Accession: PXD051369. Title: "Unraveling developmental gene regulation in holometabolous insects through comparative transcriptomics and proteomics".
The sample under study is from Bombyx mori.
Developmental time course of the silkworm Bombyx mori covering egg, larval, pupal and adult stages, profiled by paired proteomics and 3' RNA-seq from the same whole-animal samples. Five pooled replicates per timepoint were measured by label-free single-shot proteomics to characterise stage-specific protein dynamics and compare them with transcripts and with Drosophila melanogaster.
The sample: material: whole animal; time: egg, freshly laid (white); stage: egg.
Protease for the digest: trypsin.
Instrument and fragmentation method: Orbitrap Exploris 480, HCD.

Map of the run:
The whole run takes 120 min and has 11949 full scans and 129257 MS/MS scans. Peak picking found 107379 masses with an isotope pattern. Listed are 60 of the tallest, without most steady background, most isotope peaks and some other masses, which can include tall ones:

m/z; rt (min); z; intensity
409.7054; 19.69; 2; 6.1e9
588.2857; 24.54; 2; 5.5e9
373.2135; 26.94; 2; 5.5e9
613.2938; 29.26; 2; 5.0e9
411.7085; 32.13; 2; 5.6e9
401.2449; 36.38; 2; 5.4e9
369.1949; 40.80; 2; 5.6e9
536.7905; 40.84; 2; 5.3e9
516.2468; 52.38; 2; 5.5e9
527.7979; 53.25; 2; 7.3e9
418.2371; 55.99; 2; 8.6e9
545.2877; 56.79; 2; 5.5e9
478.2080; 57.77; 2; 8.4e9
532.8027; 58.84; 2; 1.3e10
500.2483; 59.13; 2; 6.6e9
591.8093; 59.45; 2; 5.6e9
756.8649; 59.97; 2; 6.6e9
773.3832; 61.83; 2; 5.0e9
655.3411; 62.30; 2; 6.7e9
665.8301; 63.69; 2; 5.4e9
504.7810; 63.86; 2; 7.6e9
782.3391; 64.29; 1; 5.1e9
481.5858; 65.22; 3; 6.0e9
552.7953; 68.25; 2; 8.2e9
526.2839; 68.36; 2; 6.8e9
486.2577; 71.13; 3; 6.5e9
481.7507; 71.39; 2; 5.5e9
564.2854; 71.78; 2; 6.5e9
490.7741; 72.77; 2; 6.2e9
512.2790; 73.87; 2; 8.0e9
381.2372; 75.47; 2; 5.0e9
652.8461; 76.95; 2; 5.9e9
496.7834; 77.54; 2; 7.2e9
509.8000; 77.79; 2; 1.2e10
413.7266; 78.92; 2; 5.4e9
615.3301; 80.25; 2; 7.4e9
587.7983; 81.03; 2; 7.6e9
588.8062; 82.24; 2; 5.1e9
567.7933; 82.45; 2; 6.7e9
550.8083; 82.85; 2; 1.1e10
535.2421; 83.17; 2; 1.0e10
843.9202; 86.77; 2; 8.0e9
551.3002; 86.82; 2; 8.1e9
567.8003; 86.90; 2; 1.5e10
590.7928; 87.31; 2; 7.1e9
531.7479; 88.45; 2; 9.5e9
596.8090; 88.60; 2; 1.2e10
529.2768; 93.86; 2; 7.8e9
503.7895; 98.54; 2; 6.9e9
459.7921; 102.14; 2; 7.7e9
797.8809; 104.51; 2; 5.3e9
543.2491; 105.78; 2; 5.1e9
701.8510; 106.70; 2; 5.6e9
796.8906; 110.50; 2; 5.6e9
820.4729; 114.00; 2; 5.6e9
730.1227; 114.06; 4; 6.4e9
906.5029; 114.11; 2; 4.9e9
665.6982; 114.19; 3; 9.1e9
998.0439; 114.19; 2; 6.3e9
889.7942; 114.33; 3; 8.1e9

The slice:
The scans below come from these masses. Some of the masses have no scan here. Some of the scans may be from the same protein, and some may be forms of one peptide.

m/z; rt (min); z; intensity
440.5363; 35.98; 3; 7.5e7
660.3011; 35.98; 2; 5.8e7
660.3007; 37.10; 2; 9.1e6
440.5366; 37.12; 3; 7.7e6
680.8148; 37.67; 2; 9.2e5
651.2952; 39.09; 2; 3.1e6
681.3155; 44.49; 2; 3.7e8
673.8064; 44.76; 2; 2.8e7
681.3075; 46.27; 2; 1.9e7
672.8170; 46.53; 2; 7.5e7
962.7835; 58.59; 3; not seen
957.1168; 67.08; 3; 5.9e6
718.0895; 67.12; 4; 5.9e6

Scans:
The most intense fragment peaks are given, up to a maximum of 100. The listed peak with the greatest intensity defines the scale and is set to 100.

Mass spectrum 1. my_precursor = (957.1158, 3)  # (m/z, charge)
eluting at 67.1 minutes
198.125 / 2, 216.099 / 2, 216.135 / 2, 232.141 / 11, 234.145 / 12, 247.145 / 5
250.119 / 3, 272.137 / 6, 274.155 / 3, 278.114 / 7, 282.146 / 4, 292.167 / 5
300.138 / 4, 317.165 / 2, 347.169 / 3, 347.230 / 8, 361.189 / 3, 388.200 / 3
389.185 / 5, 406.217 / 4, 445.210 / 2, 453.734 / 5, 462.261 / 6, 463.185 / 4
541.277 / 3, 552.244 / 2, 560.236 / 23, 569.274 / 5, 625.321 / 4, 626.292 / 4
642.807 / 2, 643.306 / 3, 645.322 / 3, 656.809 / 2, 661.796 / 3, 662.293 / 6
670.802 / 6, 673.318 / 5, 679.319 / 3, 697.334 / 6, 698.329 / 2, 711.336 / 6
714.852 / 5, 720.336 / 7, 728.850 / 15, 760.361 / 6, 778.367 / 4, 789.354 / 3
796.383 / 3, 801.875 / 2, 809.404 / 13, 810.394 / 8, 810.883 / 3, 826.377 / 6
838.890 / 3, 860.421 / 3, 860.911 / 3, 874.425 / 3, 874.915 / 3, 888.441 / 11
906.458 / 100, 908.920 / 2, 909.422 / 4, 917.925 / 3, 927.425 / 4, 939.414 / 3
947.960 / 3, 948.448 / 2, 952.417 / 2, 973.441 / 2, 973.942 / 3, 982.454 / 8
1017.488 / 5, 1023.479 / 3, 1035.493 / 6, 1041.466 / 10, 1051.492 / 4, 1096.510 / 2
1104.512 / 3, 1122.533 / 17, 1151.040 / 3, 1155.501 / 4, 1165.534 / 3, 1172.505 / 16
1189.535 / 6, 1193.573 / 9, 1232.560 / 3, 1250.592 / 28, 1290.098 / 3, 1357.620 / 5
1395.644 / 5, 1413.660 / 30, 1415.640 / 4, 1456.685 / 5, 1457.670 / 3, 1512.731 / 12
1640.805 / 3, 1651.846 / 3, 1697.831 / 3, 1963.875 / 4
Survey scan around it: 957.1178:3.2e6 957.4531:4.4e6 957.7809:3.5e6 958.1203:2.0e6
Fragment ions:
y2 +SK 234.145
y3 +L 347.230
y4 +D 462.261
y5 +Y 625.321
y7 +PS 809.404
y8 +P 906.458
y8++ 453.734
y9 +E 1035.493
y10 +S 1122.533
y11 +A 1193.573
y12 +G 1250.592
y13 +Y 1413.660
y14 +V 1512.731
y15 +K[Carbamidomethyl] 1697.831
y21++ 1151.040
y22++ +Y 1232.560
b2 +KY 292.167
b3 +N 406.217
b4 +Y 569.274
b5 +G 626.292
b6 +A 697.334
b7 +E 826.377
b8 +T 927.425
b9 +N 1041.466
b10 +M 1172.505
b11 +K[Carbamidomethyl] 1357.620
b11++ 679.319
b12 +V 1456.685
b12++ 728.850
b13++ +Y 810.394
b14++ +G 838.890
b15++ +A 874.425
b16++ +S 917.925
b17 +E 1963.875
b17++ 982.454
y2-H2O 216.135
y8-H2O 888.441
y9-H2O 1017.488
y10-H2O 1104.512
y13-H2O 1395.644
y13-H2O++ 698.329
b2-H2O 274.155
b3-H2O 388.200
b3-NH3 389.185
b4-NH3 552.244
b8-H2O 909.422
b11-NH3++ 670.802
b12-NH3++ 720.336
b13-NH3++ 801.875
b16-H2O++ 908.920
b17-H2O++ 973.441
b17-NH3++ 973.942
a4 541.277
TN internal 216.099
YN-CO internal 250.119
YN internal 278.114
PPS internal 282.146
MK[Carbamidomethyl] internal 317.165
PPSY internal 445.210
PSYD internal 463.185
PPSYD internal 560.236
PPSYDL internal 673.318
Ranking: {"KYNYGAETNMK[Carbamidomethyl]VYGASEPPSYDLSK": "strong, 90%"}
Protein: Egg-specific protein (693022, Q17219)

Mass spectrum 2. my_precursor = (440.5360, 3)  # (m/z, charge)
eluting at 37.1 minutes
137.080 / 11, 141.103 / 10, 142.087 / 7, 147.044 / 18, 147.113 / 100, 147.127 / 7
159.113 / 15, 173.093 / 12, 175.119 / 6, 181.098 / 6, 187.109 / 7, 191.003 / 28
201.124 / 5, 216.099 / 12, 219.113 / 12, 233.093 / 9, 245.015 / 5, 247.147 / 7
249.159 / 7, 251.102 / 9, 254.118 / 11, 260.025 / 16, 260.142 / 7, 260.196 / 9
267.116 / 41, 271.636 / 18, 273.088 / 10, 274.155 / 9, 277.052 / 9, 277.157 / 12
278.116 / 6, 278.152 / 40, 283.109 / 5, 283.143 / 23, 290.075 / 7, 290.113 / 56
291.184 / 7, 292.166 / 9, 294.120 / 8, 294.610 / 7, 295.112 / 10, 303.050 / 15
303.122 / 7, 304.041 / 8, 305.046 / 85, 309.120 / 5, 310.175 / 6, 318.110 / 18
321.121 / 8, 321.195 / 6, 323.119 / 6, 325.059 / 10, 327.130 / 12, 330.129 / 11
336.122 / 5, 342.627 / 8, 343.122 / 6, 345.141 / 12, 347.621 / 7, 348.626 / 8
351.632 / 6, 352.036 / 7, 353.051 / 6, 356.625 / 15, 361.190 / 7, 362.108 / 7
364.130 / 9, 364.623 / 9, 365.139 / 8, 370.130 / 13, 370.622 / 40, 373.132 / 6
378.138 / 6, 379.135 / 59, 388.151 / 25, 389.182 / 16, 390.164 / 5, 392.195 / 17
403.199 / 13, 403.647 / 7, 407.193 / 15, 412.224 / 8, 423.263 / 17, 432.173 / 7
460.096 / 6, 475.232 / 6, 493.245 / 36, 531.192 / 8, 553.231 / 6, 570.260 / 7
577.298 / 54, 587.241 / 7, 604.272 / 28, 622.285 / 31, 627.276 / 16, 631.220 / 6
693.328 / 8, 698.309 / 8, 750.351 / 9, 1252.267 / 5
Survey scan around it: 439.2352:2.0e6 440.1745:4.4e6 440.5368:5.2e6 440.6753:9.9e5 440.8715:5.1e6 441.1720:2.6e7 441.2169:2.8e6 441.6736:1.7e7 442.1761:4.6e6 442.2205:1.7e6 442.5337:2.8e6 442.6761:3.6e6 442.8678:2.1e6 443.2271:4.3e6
Fragment ions:
y1 +K 147.113
y2 +M 278.152
y3 +N 392.195
y4 +T 493.245
y5 +E 622.285
y6 +A 693.328
y7 +G 750.351
b2 +KY 292.166
b3 +N[Deamidated] 407.193
b4 +Y 570.260
b5 +G 627.276
b6 +A 698.309
b10++ 587.241
y2-H2O 260.142
y4-H2O 475.232
y5-H2O 604.272
b2-H2O 274.155
b3-H2O 389.182
b3-NH3 390.164
b4-NH3 553.231
ETN-H2O internal 327.130
ETN internal 345.141
Ranking: {"KYN[Deamidated]YGAETNMK": "very strong, 99%"}
Protein: Egg-specific protein (693022, Q17219)

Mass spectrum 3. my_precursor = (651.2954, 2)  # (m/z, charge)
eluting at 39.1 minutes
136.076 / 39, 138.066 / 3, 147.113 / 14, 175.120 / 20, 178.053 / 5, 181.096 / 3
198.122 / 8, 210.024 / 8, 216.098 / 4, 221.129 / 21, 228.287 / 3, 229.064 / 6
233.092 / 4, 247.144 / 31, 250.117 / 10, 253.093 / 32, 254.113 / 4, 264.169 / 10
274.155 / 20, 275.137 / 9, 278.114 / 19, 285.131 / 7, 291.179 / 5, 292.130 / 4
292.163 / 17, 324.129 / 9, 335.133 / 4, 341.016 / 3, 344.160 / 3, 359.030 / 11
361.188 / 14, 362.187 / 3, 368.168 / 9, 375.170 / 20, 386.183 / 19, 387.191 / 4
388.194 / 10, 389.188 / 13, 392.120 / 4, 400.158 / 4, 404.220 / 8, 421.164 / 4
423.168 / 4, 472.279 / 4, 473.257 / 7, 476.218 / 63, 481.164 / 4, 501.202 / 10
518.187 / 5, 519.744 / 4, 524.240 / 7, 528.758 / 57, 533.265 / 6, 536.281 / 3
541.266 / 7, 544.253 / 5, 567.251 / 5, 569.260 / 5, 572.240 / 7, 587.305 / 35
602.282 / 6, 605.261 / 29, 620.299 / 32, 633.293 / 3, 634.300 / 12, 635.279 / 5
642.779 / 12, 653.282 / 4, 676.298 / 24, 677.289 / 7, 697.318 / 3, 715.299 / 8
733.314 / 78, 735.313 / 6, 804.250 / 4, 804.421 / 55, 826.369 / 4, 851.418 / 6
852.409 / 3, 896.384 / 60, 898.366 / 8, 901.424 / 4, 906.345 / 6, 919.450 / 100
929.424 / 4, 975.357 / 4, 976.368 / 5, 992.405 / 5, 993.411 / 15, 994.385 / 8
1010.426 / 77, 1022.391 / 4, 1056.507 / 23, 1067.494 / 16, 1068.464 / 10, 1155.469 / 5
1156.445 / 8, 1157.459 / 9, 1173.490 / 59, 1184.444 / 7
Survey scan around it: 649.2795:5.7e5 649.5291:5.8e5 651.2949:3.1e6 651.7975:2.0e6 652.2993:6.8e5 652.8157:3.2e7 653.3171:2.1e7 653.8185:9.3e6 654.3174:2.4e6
Fragment ions:
y1 +K 147.113
y3 +N[Ammonia-loss]M 375.170
y4 +T 476.218
y5 +E 605.261
y6 +A 676.298
y7 +G 733.314
y8 +Y 896.384
y9 +N 1010.426
y10 +Y 1173.490
b2 +KY 292.163
b7 826.369
b10 +TN[Ammonia-loss]M 1155.469
b2-H2O 274.155
b2-NH3 275.137
a2 264.169
precursor-NH3++ 642.779
N[Ammonia-loss]M internal 229.064
YN-CO internal 250.117
YN internal 278.114
YGA internal 292.130
NYG internal 335.133
immonium Y 136.076
Ranking: {"KYNYGAETN[Ammonia-loss]MK": "moderate, 70%", "another sequence or form": "very weak, 30%"}
Protein: Egg-specific protein (693022, Q17219), if the peptide is right

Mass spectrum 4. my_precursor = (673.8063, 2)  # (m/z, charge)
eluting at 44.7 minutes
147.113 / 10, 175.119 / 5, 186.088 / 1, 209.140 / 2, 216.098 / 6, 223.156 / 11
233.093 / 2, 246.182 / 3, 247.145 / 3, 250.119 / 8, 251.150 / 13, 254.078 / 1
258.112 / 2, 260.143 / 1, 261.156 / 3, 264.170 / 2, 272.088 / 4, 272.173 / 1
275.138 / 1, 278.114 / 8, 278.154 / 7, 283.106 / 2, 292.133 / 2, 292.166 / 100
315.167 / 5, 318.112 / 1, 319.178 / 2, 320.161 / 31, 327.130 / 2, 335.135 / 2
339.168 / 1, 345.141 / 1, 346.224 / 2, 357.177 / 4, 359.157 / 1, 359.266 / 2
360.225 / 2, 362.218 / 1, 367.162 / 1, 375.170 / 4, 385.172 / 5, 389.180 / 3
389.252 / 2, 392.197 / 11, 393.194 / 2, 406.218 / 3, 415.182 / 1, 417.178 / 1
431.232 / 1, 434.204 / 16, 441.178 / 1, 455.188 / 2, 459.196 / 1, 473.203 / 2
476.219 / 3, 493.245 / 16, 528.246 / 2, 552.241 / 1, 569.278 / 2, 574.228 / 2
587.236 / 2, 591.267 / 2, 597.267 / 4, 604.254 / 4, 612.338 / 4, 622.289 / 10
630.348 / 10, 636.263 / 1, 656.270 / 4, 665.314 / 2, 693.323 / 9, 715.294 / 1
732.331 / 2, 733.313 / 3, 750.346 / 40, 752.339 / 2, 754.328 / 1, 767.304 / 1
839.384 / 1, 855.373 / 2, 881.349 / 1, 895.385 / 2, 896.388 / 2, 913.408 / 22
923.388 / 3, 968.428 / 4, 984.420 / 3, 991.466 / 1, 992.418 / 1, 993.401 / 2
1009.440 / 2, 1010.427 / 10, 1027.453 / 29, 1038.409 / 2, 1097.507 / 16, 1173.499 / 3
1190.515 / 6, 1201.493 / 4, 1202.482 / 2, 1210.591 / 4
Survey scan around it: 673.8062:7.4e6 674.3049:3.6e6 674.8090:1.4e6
Relative to scan 2, the neutral mass is about 27.01 Da heavier. The peaks in common include scan 2's y1, y2, y3, y4, y5, y6 and y7. Shifted by that mass: scan 2's b3 to 434.204, b4 to 597.267.
Fragment ions:
y1 +K 147.113
y2 +M 278.154
y3 +N 392.197
y4 +T 493.245
y5 +E 622.289
y6 +A 693.323
y7 +G 750.346
y8 +Y 913.408
y9 +N 1027.453
y10 +Y 1190.515
b2 +K[Formyl]Y 320.161
b3 +N 434.204
b4 +Y 597.267
y2-H2O 260.143
y3-NH3 375.170
y4-NH3 476.219
y7-H2O 732.331
y7-NH3 733.313
y7-NH3++ 367.162
y8-NH3 896.388
y9-H2O 1009.440
y9-NH3 1010.427
y10-NH3 1173.499
b3-NH3 417.178
a2 292.166
TN internal 216.098
YN-CO internal 250.119
YN internal 278.114
ETN-H2O internal 327.130
NYG internal 335.135
ETN internal 345.141
GAET internal 359.157
YNY internal 441.178
Ranking: {"K[Formyl]YNYGAETNMK": "strong, 90%"}
Protein: Egg-specific protein (693022, Q17219)

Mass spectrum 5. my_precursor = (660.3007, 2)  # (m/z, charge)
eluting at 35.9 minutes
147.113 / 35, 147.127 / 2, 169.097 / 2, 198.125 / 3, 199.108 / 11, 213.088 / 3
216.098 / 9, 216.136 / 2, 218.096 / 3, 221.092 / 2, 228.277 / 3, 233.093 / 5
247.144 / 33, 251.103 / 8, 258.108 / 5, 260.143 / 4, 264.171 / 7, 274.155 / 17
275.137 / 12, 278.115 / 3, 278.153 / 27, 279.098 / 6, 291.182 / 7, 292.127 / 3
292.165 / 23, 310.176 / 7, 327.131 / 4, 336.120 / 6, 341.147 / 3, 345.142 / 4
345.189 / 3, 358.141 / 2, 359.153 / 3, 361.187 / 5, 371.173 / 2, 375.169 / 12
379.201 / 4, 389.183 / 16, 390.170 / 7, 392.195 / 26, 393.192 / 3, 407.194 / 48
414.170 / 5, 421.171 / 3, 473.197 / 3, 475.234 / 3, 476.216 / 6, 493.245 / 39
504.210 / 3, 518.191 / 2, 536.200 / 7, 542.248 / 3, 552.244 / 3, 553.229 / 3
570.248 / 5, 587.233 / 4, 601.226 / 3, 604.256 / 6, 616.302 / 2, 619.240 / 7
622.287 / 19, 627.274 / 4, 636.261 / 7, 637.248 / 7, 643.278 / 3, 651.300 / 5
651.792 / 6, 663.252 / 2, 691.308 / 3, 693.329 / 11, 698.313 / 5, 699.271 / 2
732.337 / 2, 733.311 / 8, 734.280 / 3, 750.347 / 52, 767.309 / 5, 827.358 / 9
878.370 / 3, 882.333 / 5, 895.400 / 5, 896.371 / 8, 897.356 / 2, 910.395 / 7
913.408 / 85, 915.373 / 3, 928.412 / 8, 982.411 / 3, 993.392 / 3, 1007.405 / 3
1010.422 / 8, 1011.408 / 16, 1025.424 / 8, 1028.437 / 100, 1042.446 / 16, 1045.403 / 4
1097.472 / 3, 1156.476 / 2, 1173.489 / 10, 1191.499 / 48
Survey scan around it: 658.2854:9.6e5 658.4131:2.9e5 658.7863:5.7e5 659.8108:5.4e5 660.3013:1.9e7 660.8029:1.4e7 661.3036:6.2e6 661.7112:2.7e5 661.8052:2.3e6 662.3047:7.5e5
Same neutral mass as scan 2, at another charge. The peaks in common include that scan's b6, y1, y2, y3, y4, y5, y6 and y7.
Fragment ions:
y1 +K 147.113
y2 +M 278.153
y3 +N 392.195
y4 +T 493.245
y5 +E 622.287
y6 +A 693.329
y7 +G 750.347
y8 +Y 913.408
y9 +N[Deamidated] 1028.437
y10 +Y 1191.499
b2 +KY 292.165
b3 +N[Deamidated] 407.194
b5 +YG 627.274
b6 +A 698.313
b7 +E 827.358
b8 +T 928.412
b9 +N 1042.446
b10 +M 1173.489
y2-H2O 260.143
y3-NH3 375.169
y4-H2O 475.234
y4-NH3 476.216
y7-H2O 732.337
y8-H2O 895.400
y9-H2O 1010.422
y9-NH3 1011.408
b2-H2O 274.155
b2-NH3 275.137
b3-H2O 389.183
b3-NH3 390.170
b4-H2O 552.244
b4-NH3 553.229
b6-NH3++ 341.147
b8-H2O 910.395
b9-NH3 1025.424
a2 264.171
a3 379.201
precursor-H2O++ 651.300
precursor-NH3++ 651.792
TN internal 216.098
YG internal 221.092
YN[Deamidated]-CO internal 251.103
GAE internal 258.108
YN[Deamidated] internal 279.098
YGA internal 292.127
ETN-H2O internal 327.131
N[Deamidated]YG internal 336.120
ETN internal 345.142
GAET internal 359.153
YGAE internal 421.171
Ranking: {"KYN[Deamidated]YGAETNMK": "very strong, 99%"}
Protein: Egg-specific protein (693022, Q17219)

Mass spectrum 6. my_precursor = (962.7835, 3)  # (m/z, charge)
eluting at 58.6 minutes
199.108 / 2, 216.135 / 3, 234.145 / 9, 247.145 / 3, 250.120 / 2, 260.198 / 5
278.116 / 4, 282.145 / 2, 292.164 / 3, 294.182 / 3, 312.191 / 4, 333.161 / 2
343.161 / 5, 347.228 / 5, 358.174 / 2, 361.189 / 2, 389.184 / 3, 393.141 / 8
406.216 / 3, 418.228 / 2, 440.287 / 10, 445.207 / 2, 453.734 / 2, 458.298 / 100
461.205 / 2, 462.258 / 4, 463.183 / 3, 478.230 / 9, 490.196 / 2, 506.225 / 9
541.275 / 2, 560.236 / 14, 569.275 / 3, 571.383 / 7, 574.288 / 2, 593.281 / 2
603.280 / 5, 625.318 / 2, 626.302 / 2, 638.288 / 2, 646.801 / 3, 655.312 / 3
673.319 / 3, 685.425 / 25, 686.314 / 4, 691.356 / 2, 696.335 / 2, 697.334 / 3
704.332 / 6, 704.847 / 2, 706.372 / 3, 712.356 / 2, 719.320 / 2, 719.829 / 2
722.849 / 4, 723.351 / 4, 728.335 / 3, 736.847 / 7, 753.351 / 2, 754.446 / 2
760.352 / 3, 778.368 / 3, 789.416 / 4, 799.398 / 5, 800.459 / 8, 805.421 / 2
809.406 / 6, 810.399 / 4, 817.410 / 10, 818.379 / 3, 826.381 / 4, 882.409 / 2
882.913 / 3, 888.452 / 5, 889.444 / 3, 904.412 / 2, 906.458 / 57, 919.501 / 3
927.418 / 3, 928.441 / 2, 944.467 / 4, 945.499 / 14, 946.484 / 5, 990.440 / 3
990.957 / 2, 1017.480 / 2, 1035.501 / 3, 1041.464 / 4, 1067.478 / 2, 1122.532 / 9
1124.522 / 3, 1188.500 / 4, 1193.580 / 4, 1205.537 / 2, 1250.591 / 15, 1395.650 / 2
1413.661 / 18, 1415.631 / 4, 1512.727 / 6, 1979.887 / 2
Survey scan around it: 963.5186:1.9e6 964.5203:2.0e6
Against scan 1, this peptide measures about 17.00 Da heavier. Recurring here: that scan's y8, y8++, y9, y10, y11, y12, y13 and y14. Shifted by that mass, divided by the ion's charge: that scan's b15++ to 882.913.
Fragment ions:
y2 +SK 234.145
y3 +L 347.228
y4 +D 462.258
y5 +Y 625.318
y6 +S 712.356
y7 +P 809.406
y8 +P 906.458
y8++ 453.734
y9 +E 1035.501
y10 +S 1122.532
y11 +A 1193.580
y12 +G 1250.591
y13 +Y 1413.661
y14 +V 1512.727
b2 +KY 292.164
b3 +N 406.216
b4 +Y 569.275
b5 +G 626.302
b6 +A 697.334
b7 +E 826.381
b8 +T 927.418
b9 +N 1041.464
b10 +M[Oxidation] 1188.500
b15++ 882.913
y2-H2O 216.135
y8-H2O 888.452
y8-NH3 889.444
y9-H2O 1017.480
y13-H2O 1395.650
b3-NH3 389.184
b12-H2O++ 728.335
a4 541.275
PPS internal 282.145
PPSY internal 445.207
PSYD internal 463.183
PPSYD internal 560.236
PPSYDL internal 673.319
Ranking: {"KYNYGAETNM[Oxidation]K[Carboxymethyl]VYGASEPPSYDLSK": "moderate, 75%", "another sequence or form": "very weak, 25%"}
Protein: Egg-specific protein (693022, Q17219), if the peptide is right

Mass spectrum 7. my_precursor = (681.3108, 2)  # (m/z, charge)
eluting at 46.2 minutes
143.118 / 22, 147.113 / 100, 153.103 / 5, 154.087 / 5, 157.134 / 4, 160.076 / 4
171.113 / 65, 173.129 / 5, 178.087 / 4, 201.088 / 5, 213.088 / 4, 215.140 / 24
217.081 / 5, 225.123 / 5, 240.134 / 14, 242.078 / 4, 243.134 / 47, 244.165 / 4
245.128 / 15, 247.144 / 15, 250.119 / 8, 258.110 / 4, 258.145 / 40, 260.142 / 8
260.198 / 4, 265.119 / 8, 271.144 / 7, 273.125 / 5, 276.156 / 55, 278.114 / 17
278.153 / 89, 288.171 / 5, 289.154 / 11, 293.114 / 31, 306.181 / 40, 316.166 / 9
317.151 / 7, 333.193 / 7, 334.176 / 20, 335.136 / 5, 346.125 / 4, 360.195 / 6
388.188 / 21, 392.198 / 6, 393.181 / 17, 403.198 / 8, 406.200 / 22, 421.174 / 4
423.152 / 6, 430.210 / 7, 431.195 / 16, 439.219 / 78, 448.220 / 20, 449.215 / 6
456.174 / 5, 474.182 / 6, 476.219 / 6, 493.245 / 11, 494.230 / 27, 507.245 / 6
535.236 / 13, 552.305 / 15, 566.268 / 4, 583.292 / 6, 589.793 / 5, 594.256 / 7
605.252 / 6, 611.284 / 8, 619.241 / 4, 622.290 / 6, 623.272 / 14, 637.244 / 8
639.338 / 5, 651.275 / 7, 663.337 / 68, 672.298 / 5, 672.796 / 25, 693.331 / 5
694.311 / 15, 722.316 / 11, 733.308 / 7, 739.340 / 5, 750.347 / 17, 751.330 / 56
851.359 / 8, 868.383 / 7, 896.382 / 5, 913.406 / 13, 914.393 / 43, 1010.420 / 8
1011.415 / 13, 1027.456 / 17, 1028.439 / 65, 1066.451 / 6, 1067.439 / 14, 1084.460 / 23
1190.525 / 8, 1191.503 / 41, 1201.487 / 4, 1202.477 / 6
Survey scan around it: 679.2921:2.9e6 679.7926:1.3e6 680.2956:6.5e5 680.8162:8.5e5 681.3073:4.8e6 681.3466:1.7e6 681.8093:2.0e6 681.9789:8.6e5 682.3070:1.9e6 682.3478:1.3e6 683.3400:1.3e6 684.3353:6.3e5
Against scan 4, this peptide measures about 15.01 Da heavier. Shared peaks include that scan's y3, y4, y5, y6, y7, y8, y9 and y10. Shifted by that mass: that scan's b3 to 449.215.
Fragment ions:
y1 +K 147.113
y2 +M 278.153
y3 +N 392.198
y4 +T 493.245
y5 +E 622.290
y6 +A 693.331
y7 +G 750.347
y8 +Y 913.406
y9 +N 1027.456
y10 +Y 1190.525
b3 +[Carbamyl]-KYN 449.215
b9 1084.460
y2-H2O 260.142
y4-NH3 476.219
y5-NH3 605.252
y7-NH3 733.308
y8-NH3 896.382
y9-NH3 1010.420
b6-H2O 722.316
b7-H2O 851.359
b9-H2O 1066.451
b9-NH3 1067.439
precursor-H2O++ 672.298
precursor-NH3++ 672.796
GAE internal 258.110
NYG internal 335.136
YGAE internal 421.174
Ranking: {"[Carbamyl]-KYNYGAETNMK": "strong, 85%", "another sequence or form": "very weak, 15%"}
Protein: Egg-specific protein (693022, Q17219)

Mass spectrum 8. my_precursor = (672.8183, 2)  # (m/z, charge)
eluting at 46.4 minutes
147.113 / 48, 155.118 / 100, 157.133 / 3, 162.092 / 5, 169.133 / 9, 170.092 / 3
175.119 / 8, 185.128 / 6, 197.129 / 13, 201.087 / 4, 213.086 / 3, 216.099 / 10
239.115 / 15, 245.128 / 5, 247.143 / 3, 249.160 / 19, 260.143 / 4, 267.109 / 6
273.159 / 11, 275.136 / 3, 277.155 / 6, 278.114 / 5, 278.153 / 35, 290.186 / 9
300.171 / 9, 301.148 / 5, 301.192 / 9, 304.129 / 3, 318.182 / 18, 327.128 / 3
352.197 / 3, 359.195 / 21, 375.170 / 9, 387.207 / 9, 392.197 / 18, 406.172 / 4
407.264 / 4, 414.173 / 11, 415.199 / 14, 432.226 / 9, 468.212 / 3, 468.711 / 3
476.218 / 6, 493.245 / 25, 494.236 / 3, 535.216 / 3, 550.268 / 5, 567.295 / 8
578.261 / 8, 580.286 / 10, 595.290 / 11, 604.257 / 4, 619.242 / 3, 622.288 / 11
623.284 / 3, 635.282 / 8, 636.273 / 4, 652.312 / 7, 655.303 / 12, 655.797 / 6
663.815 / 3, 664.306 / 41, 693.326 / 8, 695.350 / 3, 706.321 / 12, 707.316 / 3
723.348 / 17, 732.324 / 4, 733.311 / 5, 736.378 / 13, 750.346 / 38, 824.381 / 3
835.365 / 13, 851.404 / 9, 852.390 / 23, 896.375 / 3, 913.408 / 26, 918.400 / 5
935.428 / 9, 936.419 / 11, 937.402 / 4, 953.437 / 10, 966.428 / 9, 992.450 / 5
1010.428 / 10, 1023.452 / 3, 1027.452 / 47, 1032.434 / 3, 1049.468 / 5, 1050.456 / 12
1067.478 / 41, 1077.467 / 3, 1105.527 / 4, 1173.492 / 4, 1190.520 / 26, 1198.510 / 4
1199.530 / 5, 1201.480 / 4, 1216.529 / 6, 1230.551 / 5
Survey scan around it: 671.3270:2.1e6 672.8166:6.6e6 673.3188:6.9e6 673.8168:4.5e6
Relative to scan 4, this peptide measures about 1.98 Da lighter. Shared peaks include scan 4's y3, y4, y5, y6, y7, y8, y9 and y10. Shifted by that mass: that scan's b2 to 318.182, b3 to 432.226, b4 to 595.290.
Fragment ions:
y1 +K 147.113
y2 +M 278.153
y3 +N 392.197
y4 +T 493.245
y5 +E 622.288
y6 +A 693.326
y7 +G 750.346
y8 +Y 913.408
y9 +N 1027.452
y10 +Y 1190.520
b1 +[Delta:H(2)C(2)]-K 155.118
b2 +Y 318.182
b3 +N 432.226
b4 +Y 595.290
b5 +G 652.312
b6 +A 723.348
b7 +E 852.390
b8 +T 953.437
b9 +N 1067.478
y2-H2O 260.143
y3-NH3 375.170
y4-NH3 476.218
y8-NH3 896.375
y9-NH3 1010.428
y10-NH3 1173.492
b2-H2O 300.171
b3-NH3 415.199
b4-NH3 578.261
b5-NH3 635.282
b6-NH3 706.321
b7-NH3 835.365
b8-H2O 935.428
b8-NH3 936.419
b8-H2O++ 468.212
b8-NH3++ 468.711
b9-H2O 1049.468
b9-NH3 1050.456
a2 290.186
a4 567.295
a6 695.350
precursor-H2O++ 663.815
precursor-NH3++ 664.306
AE internal 201.087
TN internal 216.099
YN internal 278.114
NYGA internal 406.172
Ranking: {"[Delta:H(2)C(2)]-KYNYGAETNMK": "strong, 90%"}
Protein: Egg-specific protein (693022, Q17219)

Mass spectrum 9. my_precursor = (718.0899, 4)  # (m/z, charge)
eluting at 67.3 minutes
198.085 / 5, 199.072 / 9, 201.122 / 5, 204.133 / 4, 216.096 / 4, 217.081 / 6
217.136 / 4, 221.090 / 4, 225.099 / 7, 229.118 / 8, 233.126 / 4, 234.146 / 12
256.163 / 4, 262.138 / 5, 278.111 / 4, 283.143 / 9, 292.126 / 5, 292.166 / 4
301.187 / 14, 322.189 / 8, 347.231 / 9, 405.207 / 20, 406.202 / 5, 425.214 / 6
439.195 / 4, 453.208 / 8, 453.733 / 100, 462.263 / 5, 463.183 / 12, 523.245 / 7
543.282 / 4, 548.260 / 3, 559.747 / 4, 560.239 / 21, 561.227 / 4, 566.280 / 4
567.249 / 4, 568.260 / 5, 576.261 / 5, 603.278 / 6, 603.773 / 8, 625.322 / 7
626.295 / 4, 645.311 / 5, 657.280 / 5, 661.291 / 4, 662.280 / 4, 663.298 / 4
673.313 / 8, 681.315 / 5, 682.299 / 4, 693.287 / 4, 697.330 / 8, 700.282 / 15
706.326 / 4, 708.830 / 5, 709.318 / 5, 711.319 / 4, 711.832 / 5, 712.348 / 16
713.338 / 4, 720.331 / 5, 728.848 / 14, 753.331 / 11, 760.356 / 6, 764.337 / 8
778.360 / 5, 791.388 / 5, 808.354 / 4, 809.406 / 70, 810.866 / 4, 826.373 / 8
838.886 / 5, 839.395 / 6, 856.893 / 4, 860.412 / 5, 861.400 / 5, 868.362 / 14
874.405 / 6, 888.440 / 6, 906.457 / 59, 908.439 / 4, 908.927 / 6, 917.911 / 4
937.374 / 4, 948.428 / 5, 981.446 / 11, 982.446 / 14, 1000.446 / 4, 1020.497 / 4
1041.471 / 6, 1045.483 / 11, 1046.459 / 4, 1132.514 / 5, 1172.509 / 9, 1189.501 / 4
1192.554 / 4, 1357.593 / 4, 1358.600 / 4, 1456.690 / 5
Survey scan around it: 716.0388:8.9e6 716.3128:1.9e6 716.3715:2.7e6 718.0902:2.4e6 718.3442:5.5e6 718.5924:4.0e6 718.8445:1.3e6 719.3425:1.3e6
The same neutral mass as scan 1, in a different charge state and at about the same time. Shared peaks include that scan's b17++, y2, y3, y4, y5, y7, y8 and y8++.
Fragment ions:
y2 +SK 234.146
y3 +L 347.231
y4 +D 462.263
y5 +Y 625.322
y6 +S 712.348
y7 +P 809.406
y7++ 405.207
y8 +P 906.457
y8++ 453.733
b2 +KY 292.166
b3 +N 406.202
b5 +YG 626.295
b6 +A 697.330
b7 +E 826.373
b9 +TN 1041.471
b10 +M 1172.509
b11+++ +K[Carbamidomethyl] 453.208
b12 +V 1456.690
b12++ 728.848
b14++ +YG 838.886
b15++ +A 874.405
b16++ +S 917.911
b17++ +E 982.446
y7-H2O 791.388
y8-H2O 888.440
b7-H2O 808.354
b12-NH3++ 720.331
b16-H2O++ 908.927
TN-H2O internal 198.085
SE-H2O internal 199.072
LS internal 201.122
TN internal 216.096
SE internal 217.081
YG internal 221.090
DL internal 229.118
YN internal 278.111
PSYD internal 463.183
PPSYD internal 560.239
PSYDLS internal 663.298
b14++ isotope 839.395
Ranking: {"KYNYGAETNMK[Carbamidomethyl]VYGASEPPSYDLSK": "strong, 85%", "another sequence or form": "very weak, 15%"}
Protein: Egg-specific protein (693022, Q17219)

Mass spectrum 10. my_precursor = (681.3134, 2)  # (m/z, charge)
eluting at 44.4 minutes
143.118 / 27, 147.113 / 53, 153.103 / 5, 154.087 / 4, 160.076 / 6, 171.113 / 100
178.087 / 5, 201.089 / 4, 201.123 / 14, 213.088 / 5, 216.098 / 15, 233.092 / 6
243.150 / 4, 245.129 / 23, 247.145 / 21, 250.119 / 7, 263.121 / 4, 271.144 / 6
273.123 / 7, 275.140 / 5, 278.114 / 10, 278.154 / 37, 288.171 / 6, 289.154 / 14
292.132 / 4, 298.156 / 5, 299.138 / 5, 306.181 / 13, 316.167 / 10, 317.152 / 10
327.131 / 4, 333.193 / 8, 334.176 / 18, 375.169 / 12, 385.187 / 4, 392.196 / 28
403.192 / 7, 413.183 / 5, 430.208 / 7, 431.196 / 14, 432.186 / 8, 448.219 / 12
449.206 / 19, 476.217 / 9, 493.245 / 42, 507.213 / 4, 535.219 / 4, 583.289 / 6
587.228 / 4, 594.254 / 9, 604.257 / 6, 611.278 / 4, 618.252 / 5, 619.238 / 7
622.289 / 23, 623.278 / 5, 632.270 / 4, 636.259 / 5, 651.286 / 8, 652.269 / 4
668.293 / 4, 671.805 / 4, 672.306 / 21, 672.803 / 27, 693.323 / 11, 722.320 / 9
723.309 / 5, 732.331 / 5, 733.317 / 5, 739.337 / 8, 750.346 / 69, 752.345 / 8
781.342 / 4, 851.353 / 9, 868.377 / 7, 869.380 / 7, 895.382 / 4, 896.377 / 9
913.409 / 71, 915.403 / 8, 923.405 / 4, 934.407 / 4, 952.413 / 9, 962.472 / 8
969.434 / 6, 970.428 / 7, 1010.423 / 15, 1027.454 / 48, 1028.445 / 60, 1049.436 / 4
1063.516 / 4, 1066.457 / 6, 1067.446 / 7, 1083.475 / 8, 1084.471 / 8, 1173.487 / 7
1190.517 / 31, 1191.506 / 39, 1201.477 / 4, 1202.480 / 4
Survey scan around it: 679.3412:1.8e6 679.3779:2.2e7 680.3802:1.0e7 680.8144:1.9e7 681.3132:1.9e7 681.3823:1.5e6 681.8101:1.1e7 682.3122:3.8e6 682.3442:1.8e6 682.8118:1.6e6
Same precursor as scan 7, but 2 min earlier. Recurring here: that scan's y3, y4, y5, y6, y7, y8, y9 and y10.
Fragment ions:
y1 +K 147.113
y2 +M 278.154
y3 +N 392.196
y4 +T 493.245
y5 +E 622.289
y6 +A 693.323
y7 +G 750.346
y8 +Y 913.409
y9 +N 1027.454
y10 +Y 1190.517
b7 869.380
b8 +T 970.428
b9 +N 1084.471
y3-NH3 375.169
y4-NH3 476.217
y7-H2O 732.331
y7-NH3 733.317
y8-NH3 896.377
y9-NH3 1010.423
y10-NH3 1173.487
b3-NH3 432.186
b5-H2O 651.286
b5-NH3 652.269
b6-H2O 722.320
b6-NH3 723.309
b8-H2O 952.413
b9-H2O 1066.457
b9-NH3 1067.446
precursor-H2O++ 672.306
precursor-NH3++ 672.803
AE internal 201.089
TN internal 216.098
YN-CO internal 250.119
YN internal 278.114
YGA internal 292.132
Ranking: {"[Carbamyl]-KYNYGAETNMK": "strong, 90%"}
Protein: Egg-specific protein (693022, Q17219)

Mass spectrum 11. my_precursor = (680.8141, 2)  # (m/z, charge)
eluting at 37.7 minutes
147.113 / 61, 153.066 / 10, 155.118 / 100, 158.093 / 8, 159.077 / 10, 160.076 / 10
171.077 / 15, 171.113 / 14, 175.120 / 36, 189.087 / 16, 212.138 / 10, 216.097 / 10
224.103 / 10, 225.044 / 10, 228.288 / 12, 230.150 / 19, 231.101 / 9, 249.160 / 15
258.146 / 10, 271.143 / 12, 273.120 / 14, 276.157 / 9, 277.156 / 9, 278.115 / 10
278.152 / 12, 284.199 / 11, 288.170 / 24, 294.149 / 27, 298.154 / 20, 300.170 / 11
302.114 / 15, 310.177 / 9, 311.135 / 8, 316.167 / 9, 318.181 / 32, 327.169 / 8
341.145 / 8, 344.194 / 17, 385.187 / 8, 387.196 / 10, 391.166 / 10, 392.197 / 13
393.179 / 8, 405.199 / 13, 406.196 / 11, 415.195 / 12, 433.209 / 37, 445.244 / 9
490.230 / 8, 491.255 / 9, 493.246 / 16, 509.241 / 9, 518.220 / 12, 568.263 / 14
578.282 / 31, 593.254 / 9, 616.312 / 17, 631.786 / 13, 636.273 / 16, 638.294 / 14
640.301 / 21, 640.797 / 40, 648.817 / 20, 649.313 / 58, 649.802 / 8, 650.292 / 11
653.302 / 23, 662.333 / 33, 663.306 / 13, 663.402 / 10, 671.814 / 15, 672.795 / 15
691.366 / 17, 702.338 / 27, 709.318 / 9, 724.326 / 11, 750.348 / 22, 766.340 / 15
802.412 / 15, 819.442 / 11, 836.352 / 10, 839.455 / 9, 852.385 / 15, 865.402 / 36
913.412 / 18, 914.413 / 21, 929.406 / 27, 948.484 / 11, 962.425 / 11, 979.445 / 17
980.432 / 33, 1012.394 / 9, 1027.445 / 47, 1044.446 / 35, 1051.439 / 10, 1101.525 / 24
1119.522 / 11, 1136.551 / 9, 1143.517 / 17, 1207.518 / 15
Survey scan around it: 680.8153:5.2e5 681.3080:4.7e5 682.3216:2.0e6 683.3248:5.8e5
Compared with scan 8, this peptide measures about 15.99 Da heavier. Recurring here: that scan's b1, b2, b7 and y1. Shifted by that mass: that scan's y2 to 294.149, y4 to 509.241, y6 to 709.318, y7 to 766.340, y8 to 929.406.
Fragment ions:
y1 +K 147.113
y2 +M[Oxidation] 294.149
y4 +TN 509.241
y6 +AE 709.318
y7 +G 766.340
y8 +Y 929.406
b1 +[Delta:H(2)C(2)]-K 155.118
b2 +Y 318.181
b7 852.385
y2-CH4SO 230.150
y3-CH4SO 344.194
y3-NH3 391.166
y4-CH4SO 445.244
y5-NH3++ 311.135
y7-CH4SO 702.338
y8-CH4SO 865.402
y9-CH4SO 979.445
b2-H2O 300.170
b3-NH3 415.195
precursor-CH4SO++ 648.817
precursor-H2O++ 671.814
Ranking: {"[Delta:H(2)C(2)]-KYNYGAETNM[Oxidation]K": "strong, 90%"}
Protein: Egg-specific protein (693022, Q17219)

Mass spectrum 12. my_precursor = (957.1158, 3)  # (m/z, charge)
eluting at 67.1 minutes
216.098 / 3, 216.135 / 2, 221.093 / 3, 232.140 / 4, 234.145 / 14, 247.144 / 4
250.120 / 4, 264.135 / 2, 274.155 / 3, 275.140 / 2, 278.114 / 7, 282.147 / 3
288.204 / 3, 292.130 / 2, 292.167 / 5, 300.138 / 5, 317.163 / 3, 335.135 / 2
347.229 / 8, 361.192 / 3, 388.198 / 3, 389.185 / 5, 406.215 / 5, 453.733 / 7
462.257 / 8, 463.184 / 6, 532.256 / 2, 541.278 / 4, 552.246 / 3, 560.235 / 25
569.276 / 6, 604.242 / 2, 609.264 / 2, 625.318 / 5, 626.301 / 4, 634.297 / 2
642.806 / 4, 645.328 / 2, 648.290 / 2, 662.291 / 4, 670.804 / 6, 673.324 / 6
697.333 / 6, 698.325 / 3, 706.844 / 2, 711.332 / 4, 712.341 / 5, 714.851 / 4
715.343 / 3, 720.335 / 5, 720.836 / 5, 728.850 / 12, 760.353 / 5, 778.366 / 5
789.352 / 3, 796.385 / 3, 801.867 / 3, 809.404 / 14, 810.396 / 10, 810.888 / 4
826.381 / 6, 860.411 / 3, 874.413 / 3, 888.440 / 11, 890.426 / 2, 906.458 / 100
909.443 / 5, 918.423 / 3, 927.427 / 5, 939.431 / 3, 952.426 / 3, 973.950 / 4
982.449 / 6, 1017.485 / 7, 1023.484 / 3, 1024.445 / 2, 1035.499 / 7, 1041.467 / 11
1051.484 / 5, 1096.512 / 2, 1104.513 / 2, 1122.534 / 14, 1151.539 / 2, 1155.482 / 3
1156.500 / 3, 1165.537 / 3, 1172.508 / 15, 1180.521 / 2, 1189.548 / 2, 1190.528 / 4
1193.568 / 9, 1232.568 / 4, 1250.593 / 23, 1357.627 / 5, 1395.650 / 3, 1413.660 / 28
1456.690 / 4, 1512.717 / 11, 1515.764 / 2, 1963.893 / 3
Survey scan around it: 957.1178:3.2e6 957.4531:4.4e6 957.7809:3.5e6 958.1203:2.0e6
The same precursor as scan 1 and at about the same time. Recurring here: scan 1's y8++, y9, y10, y11, y12, y13, y14 and y22++.
Fragment ions:
y2 +SK 234.145
y3 +L 347.229
y4 +D 462.257
y5 +Y 625.318
y7 +PS 809.404
y8 +P 906.458
y8++ 453.733
y9 +E 1035.499
y10 +S 1122.534
y11 +A 1193.568
y12 +G 1250.593
y13 +Y 1413.660
y14 +V 1512.717
y22++ 1232.568
b2 +KY 292.167
b3 +N 406.215
b4 +Y 569.276
b5 +G 626.301
b6 +A 697.333
b7 +E 826.381
b8 +T 927.427
b9 +N 1041.467
b10 +M 1172.508
b11 +K[Carbamidomethyl] 1357.627
b12 +V 1456.690
b12++ 728.850
b15++ +YGA 874.413
b17 +SE 1963.893
b17++ 982.449
y2-H2O 216.135
y8-H2O 888.440
y9-H2O 1017.485
y10-H2O 1104.513
y13-H2O 1395.650
y13-H2O++ 698.325
b2-H2O 274.155
b2-NH3 275.140
b3-H2O 388.198
b3-NH3 389.185
b4-NH3 552.246
b5-NH3 609.264
b9-NH3 1024.445
b10-NH3 1155.482
b11-NH3++ 670.804
b12-NH3++ 720.335
b13-NH3++ 801.867
a4 541.278
TN internal 216.098
YG internal 221.093
YN-CO internal 250.120
PPS-H2O internal 264.135
YN internal 278.114
PPS internal 282.147
YGA internal 292.130
MK[Carbamidomethyl] internal 317.163
NYG internal 335.135
PSYD internal 463.184
TNMK[Carbamidomethyl] internal 532.256
PPSYD internal 560.235
PPSYDL internal 673.324
b12-NH3++ isotope 720.836
Ranking: {"KYNYGAETNMK[Carbamidomethyl]VYGASEPPSYDLSK": "strong, 90%"}
Protein: Egg-specific protein (693022, Q17219)

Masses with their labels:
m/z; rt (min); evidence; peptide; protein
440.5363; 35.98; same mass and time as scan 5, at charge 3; KYN[Deamidated]YGAETNMK; Egg-specific protein (Q17219)
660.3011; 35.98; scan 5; KYN[Deamidated]YGAETNMK; Egg-specific protein (Q17219)
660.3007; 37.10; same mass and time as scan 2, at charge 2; KYN[Deamidated]YGAETNMK; Egg-specific protein (Q17219)
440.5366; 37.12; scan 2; KYN[Deamidated]YGAETNMK; Egg-specific protein (Q17219)
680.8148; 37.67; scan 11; [Delta:H(2)C(2)]-KYNYGAETNM[Oxidation]K; Egg-specific protein (Q17219)
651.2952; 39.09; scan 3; KYNYGAETN[Ammonia-loss]MK (uncertain); Egg-specific protein (Q17219), if the peptide is right
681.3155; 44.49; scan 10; [Carbamyl]-KYNYGAETNMK; Egg-specific protein (Q17219)
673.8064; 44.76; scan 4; K[Formyl]YNYGAETNMK; Egg-specific protein (Q17219)
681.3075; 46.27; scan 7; [Carbamyl]-KYNYGAETNMK; Egg-specific protein (Q17219)
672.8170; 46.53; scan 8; [Delta:H(2)C(2)]-KYNYGAETNMK; Egg-specific protein (Q17219)
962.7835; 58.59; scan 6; KYNYGAETNM[Oxidation]K[Carboxymethyl]VYGASEPPSYDLSK (uncertain); Egg-specific protein (Q17219), if the peptide is right
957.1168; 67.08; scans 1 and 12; KYNYGAETNMK[Carbamidomethyl]VYGASEPPSYDLSK; Egg-specific protein (Q17219)
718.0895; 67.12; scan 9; KYNYGAETNMK[Carbamidomethyl]VYGASEPPSYDLSK; Egg-specific protein (Q17219)

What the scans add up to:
- Scans 1, 2, 4, 5, 7, 8, 9, 10, 11 and 12: 2 peptides of Egg-specific protein (693022, Q17219). These scans cover residues 465-489 of its 559 residues. Scans 3 and 6 may belong here too.